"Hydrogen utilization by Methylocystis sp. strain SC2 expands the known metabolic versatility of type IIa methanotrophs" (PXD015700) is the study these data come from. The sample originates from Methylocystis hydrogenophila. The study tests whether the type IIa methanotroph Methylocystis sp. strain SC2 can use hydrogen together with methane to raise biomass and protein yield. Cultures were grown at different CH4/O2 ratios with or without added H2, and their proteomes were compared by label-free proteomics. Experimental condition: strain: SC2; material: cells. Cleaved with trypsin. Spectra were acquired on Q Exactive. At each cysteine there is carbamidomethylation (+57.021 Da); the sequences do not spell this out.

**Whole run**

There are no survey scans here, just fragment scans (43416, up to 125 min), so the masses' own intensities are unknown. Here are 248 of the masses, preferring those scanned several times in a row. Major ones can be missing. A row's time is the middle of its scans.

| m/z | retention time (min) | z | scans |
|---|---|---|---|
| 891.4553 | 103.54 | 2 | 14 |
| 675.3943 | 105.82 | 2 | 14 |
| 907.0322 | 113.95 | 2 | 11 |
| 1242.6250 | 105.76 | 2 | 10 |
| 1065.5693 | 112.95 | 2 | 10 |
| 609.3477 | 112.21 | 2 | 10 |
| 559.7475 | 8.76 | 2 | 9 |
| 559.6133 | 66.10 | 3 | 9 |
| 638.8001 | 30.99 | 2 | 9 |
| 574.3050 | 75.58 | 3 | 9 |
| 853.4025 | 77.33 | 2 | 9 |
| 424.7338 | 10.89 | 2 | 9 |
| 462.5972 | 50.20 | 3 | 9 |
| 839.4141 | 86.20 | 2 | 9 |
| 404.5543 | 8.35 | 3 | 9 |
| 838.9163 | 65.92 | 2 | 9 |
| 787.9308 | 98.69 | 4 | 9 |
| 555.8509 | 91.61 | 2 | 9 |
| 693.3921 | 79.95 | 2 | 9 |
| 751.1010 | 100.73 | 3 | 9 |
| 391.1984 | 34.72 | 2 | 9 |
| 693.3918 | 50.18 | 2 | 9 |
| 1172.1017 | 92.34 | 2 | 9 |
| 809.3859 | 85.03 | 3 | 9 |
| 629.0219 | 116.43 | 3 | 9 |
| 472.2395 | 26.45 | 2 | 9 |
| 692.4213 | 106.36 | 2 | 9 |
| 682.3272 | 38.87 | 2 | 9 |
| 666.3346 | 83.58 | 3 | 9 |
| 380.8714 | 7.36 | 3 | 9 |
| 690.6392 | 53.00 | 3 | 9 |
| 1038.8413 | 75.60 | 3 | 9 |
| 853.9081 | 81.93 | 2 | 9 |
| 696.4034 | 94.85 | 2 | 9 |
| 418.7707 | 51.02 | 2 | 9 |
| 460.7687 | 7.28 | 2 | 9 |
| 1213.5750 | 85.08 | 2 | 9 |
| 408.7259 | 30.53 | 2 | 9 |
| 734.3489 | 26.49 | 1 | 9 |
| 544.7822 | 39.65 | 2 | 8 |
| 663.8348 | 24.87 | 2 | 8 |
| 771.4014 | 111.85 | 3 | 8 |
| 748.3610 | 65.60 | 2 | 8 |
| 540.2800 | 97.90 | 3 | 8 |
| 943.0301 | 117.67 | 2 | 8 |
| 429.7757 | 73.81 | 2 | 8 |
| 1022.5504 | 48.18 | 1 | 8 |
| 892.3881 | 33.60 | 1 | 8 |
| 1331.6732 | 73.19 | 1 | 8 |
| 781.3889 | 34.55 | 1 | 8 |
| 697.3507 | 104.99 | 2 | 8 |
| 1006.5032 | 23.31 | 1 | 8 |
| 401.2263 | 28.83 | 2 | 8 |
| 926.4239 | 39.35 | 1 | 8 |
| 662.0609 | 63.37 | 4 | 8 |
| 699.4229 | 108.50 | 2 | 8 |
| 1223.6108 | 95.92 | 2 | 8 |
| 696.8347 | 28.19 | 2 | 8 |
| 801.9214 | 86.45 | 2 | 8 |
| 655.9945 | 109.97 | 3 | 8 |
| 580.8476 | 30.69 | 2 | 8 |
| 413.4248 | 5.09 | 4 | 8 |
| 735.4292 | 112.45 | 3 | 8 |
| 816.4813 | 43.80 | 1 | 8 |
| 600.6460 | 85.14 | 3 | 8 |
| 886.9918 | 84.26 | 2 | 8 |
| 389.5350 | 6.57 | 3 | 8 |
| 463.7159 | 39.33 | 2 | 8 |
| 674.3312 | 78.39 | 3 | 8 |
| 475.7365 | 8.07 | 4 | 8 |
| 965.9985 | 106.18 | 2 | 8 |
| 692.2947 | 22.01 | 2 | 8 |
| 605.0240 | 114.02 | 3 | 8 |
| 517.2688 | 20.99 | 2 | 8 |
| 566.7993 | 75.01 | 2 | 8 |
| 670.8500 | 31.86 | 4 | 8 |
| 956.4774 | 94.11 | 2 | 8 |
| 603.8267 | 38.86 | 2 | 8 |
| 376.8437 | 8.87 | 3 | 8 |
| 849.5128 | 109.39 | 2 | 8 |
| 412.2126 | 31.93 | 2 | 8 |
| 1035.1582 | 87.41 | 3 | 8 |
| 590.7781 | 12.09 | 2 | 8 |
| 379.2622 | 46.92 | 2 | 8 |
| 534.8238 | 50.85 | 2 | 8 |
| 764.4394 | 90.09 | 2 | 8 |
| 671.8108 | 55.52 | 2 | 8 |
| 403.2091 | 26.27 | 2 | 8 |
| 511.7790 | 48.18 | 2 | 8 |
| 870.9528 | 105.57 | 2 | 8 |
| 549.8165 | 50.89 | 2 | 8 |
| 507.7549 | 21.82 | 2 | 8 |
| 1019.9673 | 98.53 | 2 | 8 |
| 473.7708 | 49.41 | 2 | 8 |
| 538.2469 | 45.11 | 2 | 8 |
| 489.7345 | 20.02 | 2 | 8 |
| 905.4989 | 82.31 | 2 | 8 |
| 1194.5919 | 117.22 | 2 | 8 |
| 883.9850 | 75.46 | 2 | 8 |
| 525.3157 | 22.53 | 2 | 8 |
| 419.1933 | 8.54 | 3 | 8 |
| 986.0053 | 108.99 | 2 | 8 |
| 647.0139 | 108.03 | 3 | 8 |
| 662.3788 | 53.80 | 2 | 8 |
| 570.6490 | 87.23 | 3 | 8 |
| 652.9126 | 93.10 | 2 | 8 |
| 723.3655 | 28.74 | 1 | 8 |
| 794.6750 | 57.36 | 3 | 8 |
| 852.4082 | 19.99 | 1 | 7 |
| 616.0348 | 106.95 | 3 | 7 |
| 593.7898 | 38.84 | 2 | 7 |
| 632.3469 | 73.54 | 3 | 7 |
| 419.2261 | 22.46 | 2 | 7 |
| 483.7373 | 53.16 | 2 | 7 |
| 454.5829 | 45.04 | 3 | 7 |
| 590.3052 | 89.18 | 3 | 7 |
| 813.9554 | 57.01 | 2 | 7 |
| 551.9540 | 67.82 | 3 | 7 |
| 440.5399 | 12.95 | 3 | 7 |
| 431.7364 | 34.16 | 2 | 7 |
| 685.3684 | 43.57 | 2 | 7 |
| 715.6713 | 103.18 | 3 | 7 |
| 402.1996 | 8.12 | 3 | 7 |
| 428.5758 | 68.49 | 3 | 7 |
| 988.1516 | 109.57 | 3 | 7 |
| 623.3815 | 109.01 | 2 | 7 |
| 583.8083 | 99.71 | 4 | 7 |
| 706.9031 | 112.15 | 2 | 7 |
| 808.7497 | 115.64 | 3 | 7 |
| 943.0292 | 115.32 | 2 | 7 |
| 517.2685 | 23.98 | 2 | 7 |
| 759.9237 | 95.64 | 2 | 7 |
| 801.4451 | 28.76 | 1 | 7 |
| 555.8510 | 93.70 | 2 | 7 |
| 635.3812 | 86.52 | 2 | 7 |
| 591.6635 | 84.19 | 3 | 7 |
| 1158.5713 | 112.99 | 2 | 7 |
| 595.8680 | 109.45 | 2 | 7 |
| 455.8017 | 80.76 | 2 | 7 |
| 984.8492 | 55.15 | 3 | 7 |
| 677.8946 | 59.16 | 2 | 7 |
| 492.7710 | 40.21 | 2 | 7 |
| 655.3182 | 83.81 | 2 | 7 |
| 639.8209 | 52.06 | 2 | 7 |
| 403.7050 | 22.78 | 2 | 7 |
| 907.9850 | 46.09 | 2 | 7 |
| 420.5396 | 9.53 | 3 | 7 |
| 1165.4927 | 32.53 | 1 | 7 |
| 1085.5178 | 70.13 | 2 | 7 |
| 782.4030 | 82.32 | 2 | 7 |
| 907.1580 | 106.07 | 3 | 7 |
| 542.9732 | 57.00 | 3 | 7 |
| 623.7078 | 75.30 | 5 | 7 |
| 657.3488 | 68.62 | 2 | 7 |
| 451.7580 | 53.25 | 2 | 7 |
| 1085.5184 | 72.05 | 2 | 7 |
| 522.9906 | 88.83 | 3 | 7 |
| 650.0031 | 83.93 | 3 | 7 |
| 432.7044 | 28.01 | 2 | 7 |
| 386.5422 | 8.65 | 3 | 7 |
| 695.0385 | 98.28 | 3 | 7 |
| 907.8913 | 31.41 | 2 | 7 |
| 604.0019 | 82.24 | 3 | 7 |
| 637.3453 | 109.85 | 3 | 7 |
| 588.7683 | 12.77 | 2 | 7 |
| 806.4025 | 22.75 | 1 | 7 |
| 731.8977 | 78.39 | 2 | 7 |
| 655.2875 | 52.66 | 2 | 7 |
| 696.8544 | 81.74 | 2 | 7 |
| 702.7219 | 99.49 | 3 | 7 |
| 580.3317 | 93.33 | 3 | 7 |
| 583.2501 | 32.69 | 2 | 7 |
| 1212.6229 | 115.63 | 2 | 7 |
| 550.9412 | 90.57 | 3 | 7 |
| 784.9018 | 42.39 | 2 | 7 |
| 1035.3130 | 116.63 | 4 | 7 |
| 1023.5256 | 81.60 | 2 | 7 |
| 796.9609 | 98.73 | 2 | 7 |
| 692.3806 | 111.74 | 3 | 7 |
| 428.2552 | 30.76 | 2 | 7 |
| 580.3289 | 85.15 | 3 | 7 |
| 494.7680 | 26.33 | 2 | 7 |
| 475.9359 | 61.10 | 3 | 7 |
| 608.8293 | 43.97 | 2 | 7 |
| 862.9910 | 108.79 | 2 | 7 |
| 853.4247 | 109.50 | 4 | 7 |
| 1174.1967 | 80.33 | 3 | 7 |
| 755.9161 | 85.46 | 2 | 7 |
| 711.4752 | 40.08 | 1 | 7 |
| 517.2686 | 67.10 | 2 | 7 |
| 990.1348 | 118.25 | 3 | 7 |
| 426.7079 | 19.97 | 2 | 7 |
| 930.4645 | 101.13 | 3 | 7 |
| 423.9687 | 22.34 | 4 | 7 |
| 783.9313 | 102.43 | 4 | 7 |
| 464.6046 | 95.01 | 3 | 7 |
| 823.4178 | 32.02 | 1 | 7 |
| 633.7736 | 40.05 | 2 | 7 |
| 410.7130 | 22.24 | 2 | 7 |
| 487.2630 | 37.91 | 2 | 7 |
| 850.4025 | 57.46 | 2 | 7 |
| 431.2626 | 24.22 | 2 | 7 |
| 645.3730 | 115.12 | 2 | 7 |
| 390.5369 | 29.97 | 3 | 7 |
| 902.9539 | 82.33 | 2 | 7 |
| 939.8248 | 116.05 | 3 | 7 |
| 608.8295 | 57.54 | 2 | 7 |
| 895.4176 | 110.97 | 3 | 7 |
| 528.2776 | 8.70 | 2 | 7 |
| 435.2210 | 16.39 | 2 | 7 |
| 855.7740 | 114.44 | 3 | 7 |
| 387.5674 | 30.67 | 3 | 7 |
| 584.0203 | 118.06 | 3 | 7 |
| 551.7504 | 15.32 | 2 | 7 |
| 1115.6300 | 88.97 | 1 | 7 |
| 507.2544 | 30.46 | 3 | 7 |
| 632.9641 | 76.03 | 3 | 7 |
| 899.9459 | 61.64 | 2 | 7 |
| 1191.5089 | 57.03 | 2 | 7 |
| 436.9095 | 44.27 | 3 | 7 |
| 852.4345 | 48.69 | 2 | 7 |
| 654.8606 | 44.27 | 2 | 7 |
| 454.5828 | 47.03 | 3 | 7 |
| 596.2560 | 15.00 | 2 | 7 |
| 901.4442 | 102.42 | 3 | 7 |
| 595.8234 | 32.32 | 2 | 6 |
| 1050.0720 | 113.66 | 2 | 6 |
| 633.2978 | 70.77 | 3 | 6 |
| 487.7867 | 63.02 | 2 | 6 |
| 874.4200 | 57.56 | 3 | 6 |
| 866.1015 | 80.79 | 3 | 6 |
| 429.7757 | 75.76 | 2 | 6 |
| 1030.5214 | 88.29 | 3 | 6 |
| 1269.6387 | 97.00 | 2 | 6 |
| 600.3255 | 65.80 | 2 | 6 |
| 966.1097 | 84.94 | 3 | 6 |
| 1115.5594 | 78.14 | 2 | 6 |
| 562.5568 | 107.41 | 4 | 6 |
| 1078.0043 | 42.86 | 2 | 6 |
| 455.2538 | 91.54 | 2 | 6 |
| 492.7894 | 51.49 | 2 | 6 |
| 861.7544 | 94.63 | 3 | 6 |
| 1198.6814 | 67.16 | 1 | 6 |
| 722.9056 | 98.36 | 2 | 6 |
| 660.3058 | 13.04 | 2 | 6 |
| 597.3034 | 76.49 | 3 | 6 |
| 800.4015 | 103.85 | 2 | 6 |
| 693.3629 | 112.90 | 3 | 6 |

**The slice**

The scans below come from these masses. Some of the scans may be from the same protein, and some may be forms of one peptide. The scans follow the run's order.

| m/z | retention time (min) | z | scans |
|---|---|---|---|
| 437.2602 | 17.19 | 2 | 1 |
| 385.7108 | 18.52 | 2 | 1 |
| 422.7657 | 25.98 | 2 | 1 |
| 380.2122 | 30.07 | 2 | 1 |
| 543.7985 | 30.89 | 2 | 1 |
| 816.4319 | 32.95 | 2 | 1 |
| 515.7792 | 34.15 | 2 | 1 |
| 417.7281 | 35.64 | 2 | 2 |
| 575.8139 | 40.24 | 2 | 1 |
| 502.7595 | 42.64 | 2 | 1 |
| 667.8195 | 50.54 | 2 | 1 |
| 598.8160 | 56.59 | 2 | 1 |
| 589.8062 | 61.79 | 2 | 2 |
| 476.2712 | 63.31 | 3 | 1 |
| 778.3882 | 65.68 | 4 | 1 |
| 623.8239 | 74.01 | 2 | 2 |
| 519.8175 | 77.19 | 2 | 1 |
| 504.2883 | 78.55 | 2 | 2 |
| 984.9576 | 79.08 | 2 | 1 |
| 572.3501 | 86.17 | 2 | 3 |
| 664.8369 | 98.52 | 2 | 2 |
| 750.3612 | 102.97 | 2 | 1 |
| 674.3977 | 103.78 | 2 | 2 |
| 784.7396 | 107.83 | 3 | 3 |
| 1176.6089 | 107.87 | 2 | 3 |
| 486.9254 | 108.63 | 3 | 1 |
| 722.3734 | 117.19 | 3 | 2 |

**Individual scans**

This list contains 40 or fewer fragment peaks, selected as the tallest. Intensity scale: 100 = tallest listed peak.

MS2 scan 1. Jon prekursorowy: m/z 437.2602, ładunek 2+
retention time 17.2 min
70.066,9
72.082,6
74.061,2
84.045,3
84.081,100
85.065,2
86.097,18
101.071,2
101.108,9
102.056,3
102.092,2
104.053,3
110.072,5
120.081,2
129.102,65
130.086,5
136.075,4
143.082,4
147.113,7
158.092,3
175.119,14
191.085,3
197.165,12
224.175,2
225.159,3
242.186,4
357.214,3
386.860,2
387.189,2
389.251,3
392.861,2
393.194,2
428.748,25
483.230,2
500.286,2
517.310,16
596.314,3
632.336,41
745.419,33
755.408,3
Peptide candidates:
#1 KLDQTLR (prob. 0.99)
Protein: Phosphoenolpyruvate carboxylase (ppc, A0A3G8M6Q0, Methylocystis rosea)
Assigned peaks: 175.119 y1; 389.251 y3; 517.310 y4; 632.336 y5; 745.419 y6; 242.186 b2; 357.214 b3; 158.092 y1-17; 500.286 y4-17; 224.175 b2-18; 225.159 b2-17; 101.108 a1; 428.748 prec-17^2; 74.061 imm(T); 84.045 imm(Q-17); 84.081 imm(K-17); 86.097 imm(L/I); 101.071 imm(Q)

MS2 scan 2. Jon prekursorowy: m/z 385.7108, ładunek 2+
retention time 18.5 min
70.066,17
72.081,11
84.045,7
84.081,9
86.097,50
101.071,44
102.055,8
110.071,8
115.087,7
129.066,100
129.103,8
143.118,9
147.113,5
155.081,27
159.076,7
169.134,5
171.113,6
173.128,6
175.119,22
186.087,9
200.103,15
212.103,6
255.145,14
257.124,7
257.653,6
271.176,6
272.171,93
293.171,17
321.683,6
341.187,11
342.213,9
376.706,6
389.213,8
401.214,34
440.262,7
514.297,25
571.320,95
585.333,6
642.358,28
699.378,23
Peptide candidates:
#1 AGAGLEPR (prob. 0.99)
Protein: Phosphoenolpyruvate carboxylase (ppc, A0A3G8M6Q0, Methylocystis rosea)
Assigned peaks: 175.119 y1; 272.171 y2; 401.214 y3; 514.297 y4; 257.653 y4^2; 571.320 y5; 642.358 y6; 321.683 y6^2; 699.378 y7; 129.066 b2; 200.103 b3; 257.124 b4; 255.145 y2-17; 341.187 y7-18^2; 101.071 a2; 376.706 prec-18^2; 143.118 int. GL-28; 171.113 int. GL; 186.087 int. GAG; 70.066 imm(P); 84.045 imm(E-18); 86.097 imm(L/I); 102.055 imm(E)

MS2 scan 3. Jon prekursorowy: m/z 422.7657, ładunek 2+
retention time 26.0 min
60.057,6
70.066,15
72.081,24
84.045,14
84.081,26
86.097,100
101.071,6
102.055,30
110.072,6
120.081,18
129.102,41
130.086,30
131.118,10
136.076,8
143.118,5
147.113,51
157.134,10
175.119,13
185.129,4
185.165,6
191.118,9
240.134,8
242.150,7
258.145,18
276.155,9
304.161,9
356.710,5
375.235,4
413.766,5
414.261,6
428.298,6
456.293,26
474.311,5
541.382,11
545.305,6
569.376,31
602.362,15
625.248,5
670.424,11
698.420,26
Peptide candidates:
#1 RVSILEK (prob. 0.90)
Protein: Phosphoenolpyruvate carboxylase (ppc, A0A3G8M6Q0, Methylocystis rosea)
Assigned peaks: 147.113 y1; 276.155 y2; 456.293 b4; 569.376 b5; 698.420 b6; 129.102 y1-18; 130.086 y1-17; 258.145 y2-18; 428.298 a4; 541.382 a5; 670.424 a6; 413.766 prec-18^2; 72.081 imm(V); 84.045 imm(E-18); 84.081 imm(K-17); 86.097 imm(L/I); 102.055 imm(E)

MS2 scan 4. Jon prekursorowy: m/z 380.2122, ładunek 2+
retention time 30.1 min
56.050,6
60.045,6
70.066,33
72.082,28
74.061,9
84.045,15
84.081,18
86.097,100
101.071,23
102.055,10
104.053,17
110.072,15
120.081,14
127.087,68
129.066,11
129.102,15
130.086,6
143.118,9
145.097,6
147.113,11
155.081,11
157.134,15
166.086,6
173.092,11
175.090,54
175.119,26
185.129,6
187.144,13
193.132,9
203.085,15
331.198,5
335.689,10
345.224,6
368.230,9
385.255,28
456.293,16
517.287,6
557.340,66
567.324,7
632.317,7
Peptide candidates:
#1 AMTAPLR (prob. 0.95)
Protein: Pyridoxamine 5'-phosphate oxidase (LMG27198_42430, A0A9W6GYG5, Methylocystis echinoides)
Assigned peaks: 175.119 y1; 385.255 y3; 456.293 y4; 557.340 y5; 203.085 b2; 368.230 y3-17; 335.689 y6-18^2; 175.090 a2; 145.097 int. TA-28; 155.081 int. TA-18; 173.092 int. TA; 70.066 imm(P); 74.061 imm(T); 86.097 imm(L/I); 104.053 imm(M)

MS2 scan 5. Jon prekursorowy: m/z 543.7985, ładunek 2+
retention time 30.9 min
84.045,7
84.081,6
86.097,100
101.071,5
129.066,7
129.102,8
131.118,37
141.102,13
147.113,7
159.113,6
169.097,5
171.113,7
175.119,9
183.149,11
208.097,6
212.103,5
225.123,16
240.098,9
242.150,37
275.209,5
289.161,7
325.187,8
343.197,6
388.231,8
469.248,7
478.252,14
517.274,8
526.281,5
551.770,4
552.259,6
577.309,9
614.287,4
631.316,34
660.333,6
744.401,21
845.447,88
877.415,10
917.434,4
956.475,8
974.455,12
Peptide candidates:
#1 LQTINEVNR (prob. 0.99)
Protein: Phosphoenolpyruvate carboxylase (ppc, A0A3G8M6Q0, Methylocystis rosea)
Assigned peaks: 175.119 y1; 289.161 y2; 388.231 y3; 517.274 y4; 631.316 y5; 744.401 y6; 845.447 y7; 242.150 b2; 343.197 b3; 614.287 y5-17; 956.475 y8-17; 478.252 y8-18^2; 225.123 b2-17; 325.187 b3-18; 84.045 imm(E-18); 86.097 imm(L/I); 101.071 imm(Q)

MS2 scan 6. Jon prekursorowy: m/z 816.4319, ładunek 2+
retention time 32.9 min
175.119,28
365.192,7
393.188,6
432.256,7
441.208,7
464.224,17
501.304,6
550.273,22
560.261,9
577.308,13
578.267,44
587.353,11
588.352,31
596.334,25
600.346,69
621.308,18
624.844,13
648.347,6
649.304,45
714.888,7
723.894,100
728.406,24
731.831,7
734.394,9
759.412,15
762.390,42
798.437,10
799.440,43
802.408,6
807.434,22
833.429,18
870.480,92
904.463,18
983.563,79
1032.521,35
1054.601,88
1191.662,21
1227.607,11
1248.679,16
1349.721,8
Peptide candidates:
#1 GGAPTGHAIAAQPAGSIR (prob. 0.99)
Protein: Phosphoenolpyruvate carboxylase (ppc, A0A3G8M6Q0, Methylocystis rosea)
Assigned peaks: 175.119 y1; 432.256 y4; 600.346 y6; 728.406 y7; 799.440 y8; 870.480 y9; 983.563 y10; 1054.601 y11; 1191.662 y12; 596.334 y12^2; 1248.679 y13; 624.844 y13^2; 1349.721 y14; 723.894 y15^2; 759.412 y16^2; 441.208 b6; 578.267 b7; 649.304 b8; 762.390 b9; 833.429 b10; 904.463 b11; 1032.521 b12; 714.888 y15-18^2; 560.261 b7-18; 550.273 a7; 621.308 a8; 734.394 a9; 807.434 prec-18^2; 393.188 int. PTGH; 464.224 int. PTGHA; 577.308 int. PTGHAI

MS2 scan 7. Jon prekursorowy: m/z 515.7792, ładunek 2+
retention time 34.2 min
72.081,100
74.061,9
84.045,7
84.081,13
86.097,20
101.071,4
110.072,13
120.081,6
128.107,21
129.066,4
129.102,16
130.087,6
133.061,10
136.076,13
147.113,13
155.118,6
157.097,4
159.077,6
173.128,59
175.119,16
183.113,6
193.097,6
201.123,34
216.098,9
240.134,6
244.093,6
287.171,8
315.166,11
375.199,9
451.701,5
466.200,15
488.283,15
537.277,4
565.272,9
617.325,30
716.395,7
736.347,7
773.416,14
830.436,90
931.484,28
Peptide candidates:
#1 VTGGVELAER (prob. 0.99)
Protein: Phosphoenolpyruvate carboxylase (ppc, A0A3G8M6Q0, Methylocystis rosea)
Assigned peaks: 175.119 y1; 375.199 y3; 488.283 y4; 617.325 y5; 716.395 y6; 773.416 y7; 830.436 y8; 931.484 y9; 201.123 b2; 315.166 b4; 183.113 b2-18; 240.134 b3-18; 173.128 a2; 287.171 a4; 129.102 int. GV-28; 157.097 int. GV; 159.077 int. TG; 216.098 int. TGG; 72.081 imm(V); 74.061 imm(T); 84.045 imm(E-18); 86.097 imm(L/I)

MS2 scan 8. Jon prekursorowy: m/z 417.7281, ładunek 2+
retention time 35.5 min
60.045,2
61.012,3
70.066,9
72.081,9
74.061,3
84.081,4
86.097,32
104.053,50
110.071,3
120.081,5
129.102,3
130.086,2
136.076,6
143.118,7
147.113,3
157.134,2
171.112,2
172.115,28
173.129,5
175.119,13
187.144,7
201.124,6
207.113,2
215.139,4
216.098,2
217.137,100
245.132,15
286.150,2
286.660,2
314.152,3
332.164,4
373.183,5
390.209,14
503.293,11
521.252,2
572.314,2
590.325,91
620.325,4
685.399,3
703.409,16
Peptide candidates:
#1 MLSISQR (prob. 0.99)
Protein: Phosphoenolpyruvate carboxylase (ppc, A0A3G8M6Q0, Methylocystis rosea)
Assigned peaks: 175.119 y1; 390.209 y3; 503.293 y4; 590.325 y5; 703.409 y6; 245.132 b2; 332.164 b3; 286.150 y2-17; 373.183 y3-17; 572.314 y5-18; 286.660 y5-18^2; 685.399 y6-18; 314.152 b3-18; 217.137 a2; 173.129 int. LS-28; 201.124 int. LS; 216.098 int. SQ; 60.045 imm(S); 86.097 imm(L/I); 104.053 imm(M)

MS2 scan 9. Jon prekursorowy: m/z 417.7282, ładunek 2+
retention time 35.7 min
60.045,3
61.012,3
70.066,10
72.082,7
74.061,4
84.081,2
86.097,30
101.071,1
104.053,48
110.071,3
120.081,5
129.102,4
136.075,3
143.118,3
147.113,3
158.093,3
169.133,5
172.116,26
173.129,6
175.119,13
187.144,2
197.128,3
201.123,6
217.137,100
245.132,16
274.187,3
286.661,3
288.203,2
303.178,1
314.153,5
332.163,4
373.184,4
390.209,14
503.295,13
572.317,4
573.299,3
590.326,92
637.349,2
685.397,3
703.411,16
Same precursor as scan 8 and at about the same time. Recurring here: scan 8's b2, b3, y1, y3, y4, y5 and y6.
Peptide candidates:
#1 MLSISQR (prob. 0.99)
Protein: Phosphoenolpyruvate carboxylase (ppc, A0A3G8M6Q0, Methylocystis rosea)
Assigned peaks: 175.119 y1; 303.178 y2; 390.209 y3; 503.295 y4; 590.326 y5; 703.411 y6; 245.132 b2; 332.163 b3; 158.093 y1-17; 373.184 y3-17; 572.317 y5-18; 573.299 y5-17; 286.661 y5-18^2; 685.397 y6-18; 314.153 b3-18; 217.137 a2; 173.129 int. LS-28; 201.123 int. LS; 60.045 imm(S); 86.097 imm(L/I); 101.071 imm(Q); 104.053 imm(M)

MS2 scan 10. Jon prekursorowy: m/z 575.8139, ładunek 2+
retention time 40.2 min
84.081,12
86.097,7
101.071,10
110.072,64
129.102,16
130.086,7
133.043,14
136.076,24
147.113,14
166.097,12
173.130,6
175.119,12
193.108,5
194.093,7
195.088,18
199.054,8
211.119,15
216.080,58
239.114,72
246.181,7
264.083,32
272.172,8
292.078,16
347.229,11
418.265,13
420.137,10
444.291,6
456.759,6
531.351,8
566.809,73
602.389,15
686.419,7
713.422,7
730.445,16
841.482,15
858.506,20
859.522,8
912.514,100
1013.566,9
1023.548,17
Peptide candidates:
#1 HTPEIEAVVR (prob. 0.99)
Protein: Phosphoenolpyruvate carboxylase (ppc, A0A3G8M6Q0, Methylocystis rosea)
Assigned peaks: 175.119 y1; 444.291 y4; 686.419 y6; 912.514 y8; 456.759 y8^2; 1013.566 y9; 239.114 b2; 211.119 a2; 566.809 prec-18^2; 86.097 imm(L/I); 110.072 imm(H)

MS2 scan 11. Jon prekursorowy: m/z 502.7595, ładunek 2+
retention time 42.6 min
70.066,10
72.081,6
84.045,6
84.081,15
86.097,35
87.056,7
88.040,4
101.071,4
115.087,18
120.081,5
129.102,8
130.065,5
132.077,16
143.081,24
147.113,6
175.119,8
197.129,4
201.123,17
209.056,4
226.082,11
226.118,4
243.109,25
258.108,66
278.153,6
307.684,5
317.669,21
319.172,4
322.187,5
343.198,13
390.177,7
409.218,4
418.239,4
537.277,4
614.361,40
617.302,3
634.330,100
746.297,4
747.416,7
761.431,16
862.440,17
Peptide candidates:
#1 AADIPQSFR (prob. 0.99)
Protein: Phosphoenolpyruvate carboxylase (ppc, A0A3G8M6Q0, Methylocystis rosea)
Assigned peaks: 175.119 y1; 322.187 y2; 409.218 y3; 537.277 y4; 634.330 y5; 317.669 y5^2; 747.416 y6; 862.440 y7; 143.081 b2; 258.108 b3; 617.302 y5-17; 115.087 a2; 226.118 int. PQ; 70.066 imm(P); 84.045 imm(Q-17); 86.097 imm(L/I); 88.040 imm(D); 101.071 imm(Q); 120.081 imm(F)

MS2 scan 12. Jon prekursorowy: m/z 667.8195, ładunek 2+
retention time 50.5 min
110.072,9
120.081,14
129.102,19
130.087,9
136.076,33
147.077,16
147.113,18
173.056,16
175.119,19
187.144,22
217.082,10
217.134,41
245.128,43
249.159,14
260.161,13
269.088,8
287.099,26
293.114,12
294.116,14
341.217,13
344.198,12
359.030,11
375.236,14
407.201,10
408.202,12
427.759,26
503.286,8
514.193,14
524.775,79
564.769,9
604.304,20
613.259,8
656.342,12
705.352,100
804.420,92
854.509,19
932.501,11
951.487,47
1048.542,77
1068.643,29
Peptide candidates:
#1 DGNPFVTNDVTR (prob. 0.99)
Protein: Phosphoenolpyruvate carboxylase (ppc, A0A3G8M6Q0, Methylocystis rosea)
Assigned peaks: 175.119 y1; 375.236 y3; 604.304 y5; 705.352 y6; 804.420 y7; 951.487 y8; 1048.542 y9; 524.775 y9^2; 173.056 b2; 287.099 b3; 269.088 b3-18; 514.193 b5-17; 613.259 b6-17; 217.134 int. PF-28; 245.128 int. PF; 344.198 int. PFV; 120.081 imm(F)

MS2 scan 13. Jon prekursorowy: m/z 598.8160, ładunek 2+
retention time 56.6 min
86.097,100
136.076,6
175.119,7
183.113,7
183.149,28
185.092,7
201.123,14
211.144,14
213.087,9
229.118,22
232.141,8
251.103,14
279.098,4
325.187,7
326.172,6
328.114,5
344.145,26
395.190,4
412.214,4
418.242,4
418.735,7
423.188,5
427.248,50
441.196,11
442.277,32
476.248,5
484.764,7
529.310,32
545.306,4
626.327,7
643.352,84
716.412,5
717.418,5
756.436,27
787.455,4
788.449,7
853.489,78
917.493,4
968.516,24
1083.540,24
Peptide candidates: no peptide assigned

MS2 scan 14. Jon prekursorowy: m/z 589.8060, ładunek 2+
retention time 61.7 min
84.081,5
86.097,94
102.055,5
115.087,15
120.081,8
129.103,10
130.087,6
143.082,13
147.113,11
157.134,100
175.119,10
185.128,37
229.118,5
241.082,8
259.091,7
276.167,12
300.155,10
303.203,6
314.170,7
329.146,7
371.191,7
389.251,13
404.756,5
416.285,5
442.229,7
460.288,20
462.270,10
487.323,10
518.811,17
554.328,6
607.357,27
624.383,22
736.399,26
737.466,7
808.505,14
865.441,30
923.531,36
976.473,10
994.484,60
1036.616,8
Peptide candidates:
#1 AIEEEFALTR (prob. 0.99)
Protein: Phosphoenolpyruvate carboxylase (ppc, A0A3G8M6Q0, Methylocystis rosea)
Assigned peaks: 175.119 y1; 276.167 y2; 389.251 y3; 460.288 y4; 607.357 y5; 736.399 y6; 865.441 y7; 994.484 y8; 185.128 b2; 314.170 b3; 976.473 y8-18; 157.134 a2; 241.082 int. EE-18; 259.091 int. EE; 86.097 imm(L/I); 102.055 imm(E); 120.081 imm(F)

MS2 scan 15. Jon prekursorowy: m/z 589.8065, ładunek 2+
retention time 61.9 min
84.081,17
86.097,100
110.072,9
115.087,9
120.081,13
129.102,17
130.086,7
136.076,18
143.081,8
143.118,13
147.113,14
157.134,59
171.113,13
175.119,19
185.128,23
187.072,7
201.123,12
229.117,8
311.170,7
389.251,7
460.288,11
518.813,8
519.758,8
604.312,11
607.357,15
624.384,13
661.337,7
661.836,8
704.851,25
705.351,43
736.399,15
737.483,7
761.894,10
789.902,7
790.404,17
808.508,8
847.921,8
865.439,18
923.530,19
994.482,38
Same precursor as scan 14 and at about the same time. The peaks in common include scan 14's b2, y1, y3, y4, y5, y6, y7 and y8.
Peptide candidates:
#1 AIEEEFALTR (prob. 0.99)
Protein: Phosphoenolpyruvate carboxylase (ppc, A0A3G8M6Q0, Methylocystis rosea)
Assigned peaks: 175.119 y1; 389.251 y3; 460.288 y4; 607.357 y5; 736.399 y6; 865.439 y7; 994.482 y8; 185.128 b2; 157.134 a2; 86.097 imm(L/I); 120.081 imm(F)

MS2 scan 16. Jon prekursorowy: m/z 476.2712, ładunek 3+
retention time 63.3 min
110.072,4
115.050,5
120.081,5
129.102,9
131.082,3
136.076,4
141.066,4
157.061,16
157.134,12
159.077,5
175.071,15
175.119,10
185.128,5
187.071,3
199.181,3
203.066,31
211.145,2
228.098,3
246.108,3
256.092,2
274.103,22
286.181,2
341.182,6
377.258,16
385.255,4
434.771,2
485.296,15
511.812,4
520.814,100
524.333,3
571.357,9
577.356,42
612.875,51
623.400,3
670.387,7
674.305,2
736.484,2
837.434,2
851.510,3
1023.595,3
Peptide candidates:
#1 SDALATDLVRPLR (prob. 0.99)
Protein: Phosphoenolpyruvate carboxylase (ppc, A0A3G8M6Q0, Methylocystis rosea)
Assigned peaks: 175.119 y1; 385.255 y3; 377.258 y6^2; 434.771 y7^2; 485.296 y8^2; 520.814 y9^2; 577.356 y10^2; 612.875 y11^2; 670.387 y12^2; 203.066 b2; 274.103 b3; 674.305 b7; 524.333 y4-17; 623.400 y5-17; 736.484 y6-17; 851.510 y7-17; 1023.595 y9-17; 511.812 y9-18^2; 256.092 b3-18; 175.071 a2; 246.108 a3; 157.134 int. AL-28; 159.077 int. DA-28; 185.128 int. AL; 187.071 int. DA; 211.145 int. PL

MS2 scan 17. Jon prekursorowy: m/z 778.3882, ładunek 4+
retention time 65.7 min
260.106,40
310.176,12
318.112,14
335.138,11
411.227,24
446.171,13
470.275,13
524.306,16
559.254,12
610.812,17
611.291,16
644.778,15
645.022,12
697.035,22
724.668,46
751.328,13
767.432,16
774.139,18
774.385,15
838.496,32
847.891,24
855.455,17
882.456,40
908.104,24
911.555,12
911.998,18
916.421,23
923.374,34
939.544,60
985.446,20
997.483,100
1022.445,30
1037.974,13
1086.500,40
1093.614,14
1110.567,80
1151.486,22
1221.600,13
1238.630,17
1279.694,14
Peptide candidates: no reliable match

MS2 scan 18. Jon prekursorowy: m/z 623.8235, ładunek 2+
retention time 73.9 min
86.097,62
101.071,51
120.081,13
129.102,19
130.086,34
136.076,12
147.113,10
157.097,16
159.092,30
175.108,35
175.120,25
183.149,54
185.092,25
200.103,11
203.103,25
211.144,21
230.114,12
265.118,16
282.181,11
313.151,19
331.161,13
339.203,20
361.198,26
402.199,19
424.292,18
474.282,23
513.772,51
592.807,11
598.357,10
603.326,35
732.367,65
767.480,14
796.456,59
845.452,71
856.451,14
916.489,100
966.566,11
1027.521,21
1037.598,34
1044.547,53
Peptide candidates:
#1 TTQALEELWR (prob. 0.99)
Protein: Phosphoenolpyruvate carboxylase (ppc, A0A3G8M6Q0, Methylocystis rosea)
Assigned peaks: 175.120 y1; 361.198 y2; 474.282 y3; 603.326 y4; 732.367 y5; 845.452 y6; 916.489 y7; 1044.547 y8; 203.103 b2; 331.161 b3; 402.199 b4; 1027.521 y8-17; 513.772 y8-18^2; 185.092 b2-18; 313.151 b3-18; 175.108 a2; 200.103 int. QA; 230.114 int. TQ; 86.097 imm(L/I); 101.071 imm(Q); 159.092 imm(W)

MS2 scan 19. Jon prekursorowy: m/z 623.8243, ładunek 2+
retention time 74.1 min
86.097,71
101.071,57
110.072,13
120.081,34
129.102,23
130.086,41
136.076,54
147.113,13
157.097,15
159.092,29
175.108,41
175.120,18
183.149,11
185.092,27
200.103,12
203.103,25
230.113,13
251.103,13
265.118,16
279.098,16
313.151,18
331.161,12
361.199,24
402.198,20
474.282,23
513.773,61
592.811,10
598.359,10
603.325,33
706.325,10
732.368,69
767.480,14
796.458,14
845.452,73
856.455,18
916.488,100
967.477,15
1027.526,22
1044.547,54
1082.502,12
Same precursor as scan 18 and at about the same time. Recurring here: scan 18's y1, y2, y3, y4, y5, y6, y7 and y8.
Peptide candidates:
#1 TTQALEELWR (prob. 0.99)
Protein: Phosphoenolpyruvate carboxylase (ppc, A0A3G8M6Q0, Methylocystis rosea)
Assigned peaks: 175.120 y1; 361.199 y2; 474.282 y3; 603.325 y4; 732.368 y5; 845.452 y6; 916.488 y7; 1044.547 y8; 203.103 b2; 331.161 b3; 402.198 b4; 1027.526 y8-17; 513.773 y8-18^2; 185.092 b2-18; 313.151 b3-18; 175.108 a2; 200.103 int. QA; 230.113 int. TQ; 86.097 imm(L/I); 101.071 imm(Q); 159.092 imm(W)

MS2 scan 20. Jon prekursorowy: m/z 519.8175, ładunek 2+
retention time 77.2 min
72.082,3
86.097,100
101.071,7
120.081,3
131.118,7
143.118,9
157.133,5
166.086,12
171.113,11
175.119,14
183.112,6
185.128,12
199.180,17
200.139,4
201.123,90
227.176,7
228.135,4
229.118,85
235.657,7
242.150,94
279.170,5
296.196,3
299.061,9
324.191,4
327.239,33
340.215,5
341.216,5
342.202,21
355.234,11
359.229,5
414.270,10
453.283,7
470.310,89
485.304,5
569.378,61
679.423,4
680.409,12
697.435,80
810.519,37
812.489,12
Peptide candidates:
#1 DLLQVPVVR (prob. 0.99)
Protein: Phosphoenolpyruvate carboxylase (ppc, A0A3G8M6Q0, Methylocystis rosea)
Assigned peaks: 175.119 y1; 470.310 y4; 235.657 y4^2; 569.378 y5; 697.435 y6; 810.519 y7; 229.118 b2; 342.202 b3; 453.283 y4-17; 680.409 y6-17; 324.191 b3-18; 201.123 a2; 199.180 int. LL-28; 200.139 int. QV-28; 227.176 int. LL; 228.135 int. QV; 242.150 int. LQ; 296.196 int. VPV; 341.216 int. LQV; 355.234 int. LLQ; 72.082 imm(V); 86.097 imm(L/I); 101.071 imm(Q)

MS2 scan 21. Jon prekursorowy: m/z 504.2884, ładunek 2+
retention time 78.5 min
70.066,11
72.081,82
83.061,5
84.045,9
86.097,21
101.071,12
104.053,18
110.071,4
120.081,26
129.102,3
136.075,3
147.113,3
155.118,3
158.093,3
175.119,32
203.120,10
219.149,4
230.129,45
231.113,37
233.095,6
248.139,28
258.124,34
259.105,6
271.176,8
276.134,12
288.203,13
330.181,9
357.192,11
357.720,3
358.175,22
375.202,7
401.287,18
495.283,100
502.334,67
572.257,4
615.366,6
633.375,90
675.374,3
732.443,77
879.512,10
Peptide candidates:
#1 QFVMTILR (prob. 0.99)
Protein: Phosphoenolpyruvate carboxylase (ppc, A0A3G8M6Q0, Methylocystis rosea)
Assigned peaks: 175.119 y1; 288.203 y2; 401.287 y3; 502.334 y4; 633.375 y5; 732.443 y6; 879.512 y7; 276.134 b2; 375.202 b3; 158.093 y1-17; 271.176 y2-17; 615.366 y5-18; 357.720 y6-18^2; 258.124 b2-18; 259.105 b2-17; 357.192 b3-18; 358.175 b3-17; 101.071 a1; 248.139 a2; 495.283 prec-18^2; 233.095 int. MT; 72.081 imm(V); 84.045 imm(Q-17); 86.097 imm(L/I); 104.053 imm(M); 120.081 imm(F)

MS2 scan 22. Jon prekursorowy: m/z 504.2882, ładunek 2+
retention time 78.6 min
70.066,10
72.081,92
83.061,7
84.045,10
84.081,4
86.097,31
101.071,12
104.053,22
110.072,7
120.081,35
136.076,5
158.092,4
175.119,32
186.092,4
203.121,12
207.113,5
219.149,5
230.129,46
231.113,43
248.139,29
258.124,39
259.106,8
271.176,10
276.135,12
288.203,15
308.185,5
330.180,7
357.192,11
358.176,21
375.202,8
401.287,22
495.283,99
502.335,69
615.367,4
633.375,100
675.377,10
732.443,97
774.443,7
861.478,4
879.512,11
The same precursor as scan 21 and at about the same time. The peaks in common include scan 21's b3, y1, y2, y3, y4, y5, y6 and y7.
Peptide candidates:
#1 QFVMTILR (prob. 0.99)
Protein: Phosphoenolpyruvate carboxylase (ppc, A0A3G8M6Q0, Methylocystis rosea)
Assigned peaks: 175.119 y1; 288.203 y2; 401.287 y3; 502.335 y4; 633.375 y5; 732.443 y6; 879.512 y7; 276.135 b2; 375.202 b3; 158.092 y1-17; 271.176 y2-17; 615.367 y5-18; 308.185 y5-18^2; 258.124 b2-18; 259.106 b2-17; 357.192 b3-18; 358.176 b3-17; 101.071 a1; 248.139 a2; 495.283 prec-18^2; 72.081 imm(V); 84.045 imm(Q-17); 86.097 imm(L/I); 104.053 imm(M); 120.081 imm(F)

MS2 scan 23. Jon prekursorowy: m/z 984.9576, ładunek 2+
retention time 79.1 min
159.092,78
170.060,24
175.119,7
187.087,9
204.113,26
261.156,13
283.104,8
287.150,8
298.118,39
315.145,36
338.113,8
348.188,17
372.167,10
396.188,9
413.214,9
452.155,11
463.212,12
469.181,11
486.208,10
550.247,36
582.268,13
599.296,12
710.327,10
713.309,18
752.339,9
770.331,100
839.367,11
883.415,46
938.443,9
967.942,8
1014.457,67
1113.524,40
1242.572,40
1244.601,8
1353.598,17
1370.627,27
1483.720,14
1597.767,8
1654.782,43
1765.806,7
Peptide candidates:
#1 WQGNLQEVMIGYSDSNK (prob. 0.99)
Protein: Phosphoenolpyruvate carboxylase (ppc, A0A3G8M6Q0, Methylocystis rosea)
Assigned peaks: 261.156 y2; 348.188 y3; 463.212 y4; 550.247 y5; 713.309 y6; 770.331 y7; 883.415 y8; 1014.457 y9; 1113.524 y10; 1242.572 y11; 1370.627 y12; 1483.720 y13; 1597.767 y14; 1654.782 y15; 315.145 b2; 372.167 b3; 486.208 b4; 599.296 b5; 1353.598 y12-17; 1765.806 y16-17; 298.118 b2-17; 469.181 b4-17; 582.268 b5-17; 710.327 b6-17; 839.367 b7-17; 938.443 b8-17; 287.150 a2; 413.214 int. QGNL; 159.092 imm(W)

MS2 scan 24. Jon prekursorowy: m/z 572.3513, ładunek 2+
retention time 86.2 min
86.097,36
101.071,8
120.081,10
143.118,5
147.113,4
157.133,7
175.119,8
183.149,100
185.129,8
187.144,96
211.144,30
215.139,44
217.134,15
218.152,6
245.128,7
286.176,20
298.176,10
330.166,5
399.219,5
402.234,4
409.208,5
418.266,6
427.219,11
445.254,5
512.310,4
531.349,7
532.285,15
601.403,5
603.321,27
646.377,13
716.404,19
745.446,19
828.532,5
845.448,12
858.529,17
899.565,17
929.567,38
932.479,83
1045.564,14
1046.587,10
Peptide candidates:
#1 TLALVDLSIAK (prob. 0.99)
Protein: Phosphoenolpyruvate carboxylase (ppc, A0A3G8M6Q0, Methylocystis rosea)
Assigned peaks: 147.113 y1; 218.152 y2; 418.266 y4; 531.349 y5; 646.377 y6; 745.446 y7; 858.529 y8; 929.567 y9; 215.139 b2; 286.176 b3; 187.144 a2; 157.133 int. LA-28; 185.129 int. LA; 86.097 imm(L/I)

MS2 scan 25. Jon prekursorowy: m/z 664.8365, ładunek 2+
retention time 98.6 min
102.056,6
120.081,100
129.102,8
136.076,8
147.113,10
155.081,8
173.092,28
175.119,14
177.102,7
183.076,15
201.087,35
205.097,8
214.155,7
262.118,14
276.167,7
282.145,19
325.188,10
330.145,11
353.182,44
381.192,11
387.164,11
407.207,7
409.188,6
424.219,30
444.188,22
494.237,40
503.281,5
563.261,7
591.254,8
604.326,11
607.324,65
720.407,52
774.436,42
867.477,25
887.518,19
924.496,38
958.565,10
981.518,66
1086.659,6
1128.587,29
Peptide candidates:
#1 EAFGGFILSMTR (prob. 0.99)
Protein: Phosphoenolpyruvate carboxylase (ppc, A0A3G8M6Q0, Methylocystis rosea)
Assigned peaks: 175.119 y1; 276.167 y2; 407.207 y3; 494.237 y4; 607.324 y5; 720.407 y6; 867.477 y7; 924.496 y8; 981.518 y9; 1128.587 y10; 201.087 b2; 183.076 b2-18; 330.145 b3-18; 387.164 b4-18; 444.188 b5-18; 591.254 b6-18; 102.056 a1; 173.092 a2; 177.102 int. FG-28; 205.097 int. FG; 262.118 int. FGG; 409.188 int. FGGF; 120.081 imm(F)

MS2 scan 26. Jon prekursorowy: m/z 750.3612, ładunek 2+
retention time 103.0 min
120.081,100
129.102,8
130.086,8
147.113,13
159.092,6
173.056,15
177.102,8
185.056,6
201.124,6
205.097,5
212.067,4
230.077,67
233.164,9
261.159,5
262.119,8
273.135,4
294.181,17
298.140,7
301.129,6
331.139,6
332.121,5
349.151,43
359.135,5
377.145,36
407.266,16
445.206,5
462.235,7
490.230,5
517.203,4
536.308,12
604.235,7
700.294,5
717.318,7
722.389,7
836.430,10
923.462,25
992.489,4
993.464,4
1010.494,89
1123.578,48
Peptide candidates:
#1 DGGFLSSNWELFK (prob. 0.99)
Protein: Phosphoenolpyruvate carboxylase (ppc, A0A3G8M6Q0, Methylocystis rosea)
Assigned peaks: 147.113 y1; 294.181 y2; 407.266 y3; 536.308 y4; 722.389 y5; 836.430 y6; 923.462 y7; 462.235 y7^2; 1010.494 y8; 1123.578 y9; 173.056 b2; 230.077 b3; 377.145 b4; 490.230 b5; 129.102 y1-18; 130.086 y1-17; 992.489 y8-18; 993.464 y8-17; 212.067 b3-18; 359.135 b4-18; 349.151 a4; 177.102 int. GF-28; 201.124 int. LS; 205.097 int. GF; 233.164 int. FL-28; 261.159 int. FL; 262.119 int. GGF; 273.135 int. NW-28; 301.129 int. NW; 517.203 int. SNWE; 120.081 imm(F); 159.092 imm(W)

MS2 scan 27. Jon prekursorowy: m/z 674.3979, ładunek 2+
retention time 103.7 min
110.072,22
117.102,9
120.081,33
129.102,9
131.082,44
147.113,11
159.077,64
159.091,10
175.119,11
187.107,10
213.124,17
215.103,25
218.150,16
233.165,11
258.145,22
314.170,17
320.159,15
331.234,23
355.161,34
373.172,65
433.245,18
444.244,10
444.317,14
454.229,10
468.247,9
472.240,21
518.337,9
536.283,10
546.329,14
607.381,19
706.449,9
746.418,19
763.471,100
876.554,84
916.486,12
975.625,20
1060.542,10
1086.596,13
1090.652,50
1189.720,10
Peptide candidates:
#1 SAVDVLGVYLLAK (prob. 0.99)
Protein: Phosphoenolpyruvate carboxylase (ppc, A0A3G8M6Q0, Methylocystis rosea)
Assigned peaks: 147.113 y1; 218.150 y2; 331.234 y3; 444.317 y4; 607.381 y5; 706.449 y6; 763.471 y7; 876.554 y8; 975.625 y9; 1090.652 y10; 1189.720 y11; 159.077 b2; 258.145 b3; 373.172 b4; 472.240 b5; 129.102 y1-18; 355.161 b4-18; 454.229 b5-18; 131.082 a2; 444.244 a5; 187.107 int. VD-28; 215.103 int. VD; 314.170 int. VDV; 320.159 int. GVY; 433.245 int. LGVY

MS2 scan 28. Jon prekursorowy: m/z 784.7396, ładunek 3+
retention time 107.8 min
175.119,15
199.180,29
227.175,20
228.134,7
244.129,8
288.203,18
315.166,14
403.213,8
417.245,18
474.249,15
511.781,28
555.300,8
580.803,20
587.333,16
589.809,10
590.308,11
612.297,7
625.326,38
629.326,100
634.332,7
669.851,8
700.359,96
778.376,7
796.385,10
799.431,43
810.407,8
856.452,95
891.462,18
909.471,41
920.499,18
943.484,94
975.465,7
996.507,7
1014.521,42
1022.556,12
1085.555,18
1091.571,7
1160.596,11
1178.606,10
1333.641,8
Peptide candidates:
#1 LLGTFDYVLSSAAASGVAPDEIR (prob. 0.99)
Protein: Phosphoenolpyruvate carboxylase (ppc, A0A3G8M6Q0, Methylocystis rosea)
Assigned peaks: 175.119 y1; 288.203 y2; 417.245 y3; 629.326 y5; 315.166 y5^2; 700.359 y6; 799.431 y7; 856.452 y8; 943.484 y9; 1014.521 y10; 1085.555 y11; 227.175 b2; 810.407 b7; 909.471 b8; 1022.556 b9; 612.297 y5-17; 996.507 y10-18; 891.462 b8-18; 1091.571 b10-18; 1178.606 b11-18; 199.180 a2; 228.134 int. GVA; 244.129 int. SGV

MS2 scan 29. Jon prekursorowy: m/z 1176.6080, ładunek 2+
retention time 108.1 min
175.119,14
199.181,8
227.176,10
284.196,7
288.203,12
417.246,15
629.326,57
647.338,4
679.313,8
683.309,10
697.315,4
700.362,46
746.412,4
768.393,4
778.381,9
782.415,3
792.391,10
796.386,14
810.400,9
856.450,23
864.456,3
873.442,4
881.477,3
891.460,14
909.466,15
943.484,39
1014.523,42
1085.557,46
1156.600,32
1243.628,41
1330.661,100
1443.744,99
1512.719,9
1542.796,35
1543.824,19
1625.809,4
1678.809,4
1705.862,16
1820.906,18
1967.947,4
Same neutral mass as scan 28, at another charge and at about the same time. Shared peaks include scan 28's y2, y3, y5, y6, y8, y9, y10 and y11.
Peptide candidates:
#1 LLGTFDYVLSSAAASGVAPDEIR (prob. 0.99)
Protein: Phosphoenolpyruvate carboxylase (ppc, A0A3G8M6Q0, Methylocystis rosea)
Assigned peaks: 175.119 y1; 288.203 y2; 417.246 y3; 629.326 y5; 700.362 y6; 856.450 y8; 943.484 y9; 1014.523 y10; 1085.557 y11; 1156.600 y12; 1243.628 y13; 1330.661 y14; 1443.744 y15; 1542.796 y16; 1705.862 y17; 1820.906 y18; 1967.947 y19; 227.176 b2; 284.196 b3; 647.338 b6; 810.400 b7; 909.466 b8; 792.391 b7-18; 891.460 b8-18; 199.181 a2; 881.477 a8

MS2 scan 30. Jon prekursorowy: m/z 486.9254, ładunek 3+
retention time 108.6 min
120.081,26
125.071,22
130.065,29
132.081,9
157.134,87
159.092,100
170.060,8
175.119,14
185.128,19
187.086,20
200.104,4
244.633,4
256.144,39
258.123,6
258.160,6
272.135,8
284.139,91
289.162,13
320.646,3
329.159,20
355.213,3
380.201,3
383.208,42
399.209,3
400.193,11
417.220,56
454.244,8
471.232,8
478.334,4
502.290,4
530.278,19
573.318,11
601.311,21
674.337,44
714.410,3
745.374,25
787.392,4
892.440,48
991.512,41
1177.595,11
Peptide candidates:
#1 AIPWVFAWAQNR (prob. 0.99)
Protein: Phosphoenolpyruvate carboxylase (ppc, A0A3G8M6Q0, Methylocystis rosea)
Assigned peaks: 175.119 y1; 289.162 y2; 417.220 y3; 244.633 y4^2; 674.337 y5; 745.374 y6; 892.440 y7; 991.512 y8; 1177.595 y9; 185.128 b2; 272.135 y2-17; 399.209 y3-18; 400.193 y3-17; 471.232 y4-17; 329.159 y5-17^2; 157.134 a2; 200.104 int. AQ; 256.144 int. PW-28; 258.123 int. AW; 284.139 int. PW; 383.208 int. PWV; 530.278 int. PWVF; 601.311 int. PWVFA; 787.392 int. PWVFAW; 120.081 imm(F); 159.092 imm(W)

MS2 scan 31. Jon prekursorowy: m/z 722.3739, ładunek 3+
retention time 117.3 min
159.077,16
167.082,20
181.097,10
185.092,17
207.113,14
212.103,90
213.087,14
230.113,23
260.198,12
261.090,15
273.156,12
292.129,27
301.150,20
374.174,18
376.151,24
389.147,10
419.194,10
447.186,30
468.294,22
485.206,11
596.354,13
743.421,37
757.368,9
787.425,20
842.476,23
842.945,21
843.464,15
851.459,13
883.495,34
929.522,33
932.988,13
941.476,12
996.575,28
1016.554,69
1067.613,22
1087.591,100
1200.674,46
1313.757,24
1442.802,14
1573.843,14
Peptide candidates:
#1 GTAAYQMELLASSVFQHALK (prob. 0.99)
Protein: Phosphoenolpyruvate carboxylase (ppc, A0A3G8M6Q0, Methylocystis rosea)
Assigned peaks: 260.198 y2; 468.294 y4; 596.354 y5; 743.421 y6; 929.522 y8; 1016.554 y9; 1087.591 y10; 1200.674 y11; 1313.757 y12; 1442.802 y13; 1573.843 y14; 787.425 y14^2; 851.459 y15^2; 932.988 y16^2; 159.077 b2; 230.113 b3; 301.150 b4; 842.945 y15-17^2; 212.103 b3-18; 273.156 a4; 261.090 int. ME; 292.129 int. YQ; 374.174 int. MEL; 389.147 int. QME

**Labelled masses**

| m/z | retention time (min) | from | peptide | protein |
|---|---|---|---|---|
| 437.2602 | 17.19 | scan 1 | KLDQTLR | ppc |
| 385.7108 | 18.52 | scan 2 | AGAGLEPR | ppc |
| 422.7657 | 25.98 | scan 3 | RVSILEK | ppc |
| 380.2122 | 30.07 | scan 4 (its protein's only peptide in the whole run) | AMTAPLR | Pyridoxamine 5'-phosphate oxidase (A0A9W6GYG5) (rests on one peptide) |
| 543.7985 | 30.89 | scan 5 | LQTINEVNR | ppc |
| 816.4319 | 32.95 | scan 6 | GGAPTGHAIAAQPAGSIR | ppc |
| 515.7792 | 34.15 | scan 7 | VTGGVELAER | ppc |
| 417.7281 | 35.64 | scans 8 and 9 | MLSISQR | ppc |
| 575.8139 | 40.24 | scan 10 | HTPEIEAVVR | ppc |
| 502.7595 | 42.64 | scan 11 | AADIPQSFR | ppc |
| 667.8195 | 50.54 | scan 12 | DGNPFVTNDVTR | ppc |
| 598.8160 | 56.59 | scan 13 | not assigned | - |
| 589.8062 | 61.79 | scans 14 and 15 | AIEEEFALTR | ppc |
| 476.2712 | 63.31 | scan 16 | SDALATDLVRPLR | ppc |
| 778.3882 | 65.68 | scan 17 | not assigned | - |
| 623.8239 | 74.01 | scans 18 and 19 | TTQALEELWR | ppc |
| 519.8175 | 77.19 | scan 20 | DLLQVPVVR | ppc |
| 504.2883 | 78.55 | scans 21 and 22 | QFVMTILR | ppc |
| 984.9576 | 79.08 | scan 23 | WQGNLQEVMIGYSDSNK | ppc |
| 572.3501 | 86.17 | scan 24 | TLALVDLSIAK | ppc |
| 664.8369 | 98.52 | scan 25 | EAFGGFILSMTR | ppc |
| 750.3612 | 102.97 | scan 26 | DGGFLSSNWELFK | ppc |
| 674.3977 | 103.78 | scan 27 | SAVDVLGVYLLAK | ppc |
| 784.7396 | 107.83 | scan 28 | LLGTFDYVLSSAAASGVAPDEIR | ppc |
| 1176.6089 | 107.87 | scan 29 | LLGTFDYVLSSAAASGVAPDEIR | ppc |
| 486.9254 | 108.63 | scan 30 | AIPWVFAWAQNR | ppc |
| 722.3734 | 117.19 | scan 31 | GTAAYQMELLASSVFQHALK | ppc |

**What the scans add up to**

- Scans 1, 2, 3, 5, 6, 7, 8, 9, 10, 11, 12, 14, 15, 16, 18, 19, 20, 21, 22, 23, 24, 25, 26, 27, 28, 29, 30 and 31: 23 peptides of Phosphoenolpyruvate carboxylase (ppc, A0A3G8M6Q0, Methylocystis rosea). These scans cover residues 43-52, 56-63, 103-125, 146-152, 256-267, 291-306, 333-347, 381-393, 415-424, 485-509, 546-554, 559-588, 617-634, 654-673, 746-757, 805-815, 833-842, 848-857 and 869-877 of its 917 residues.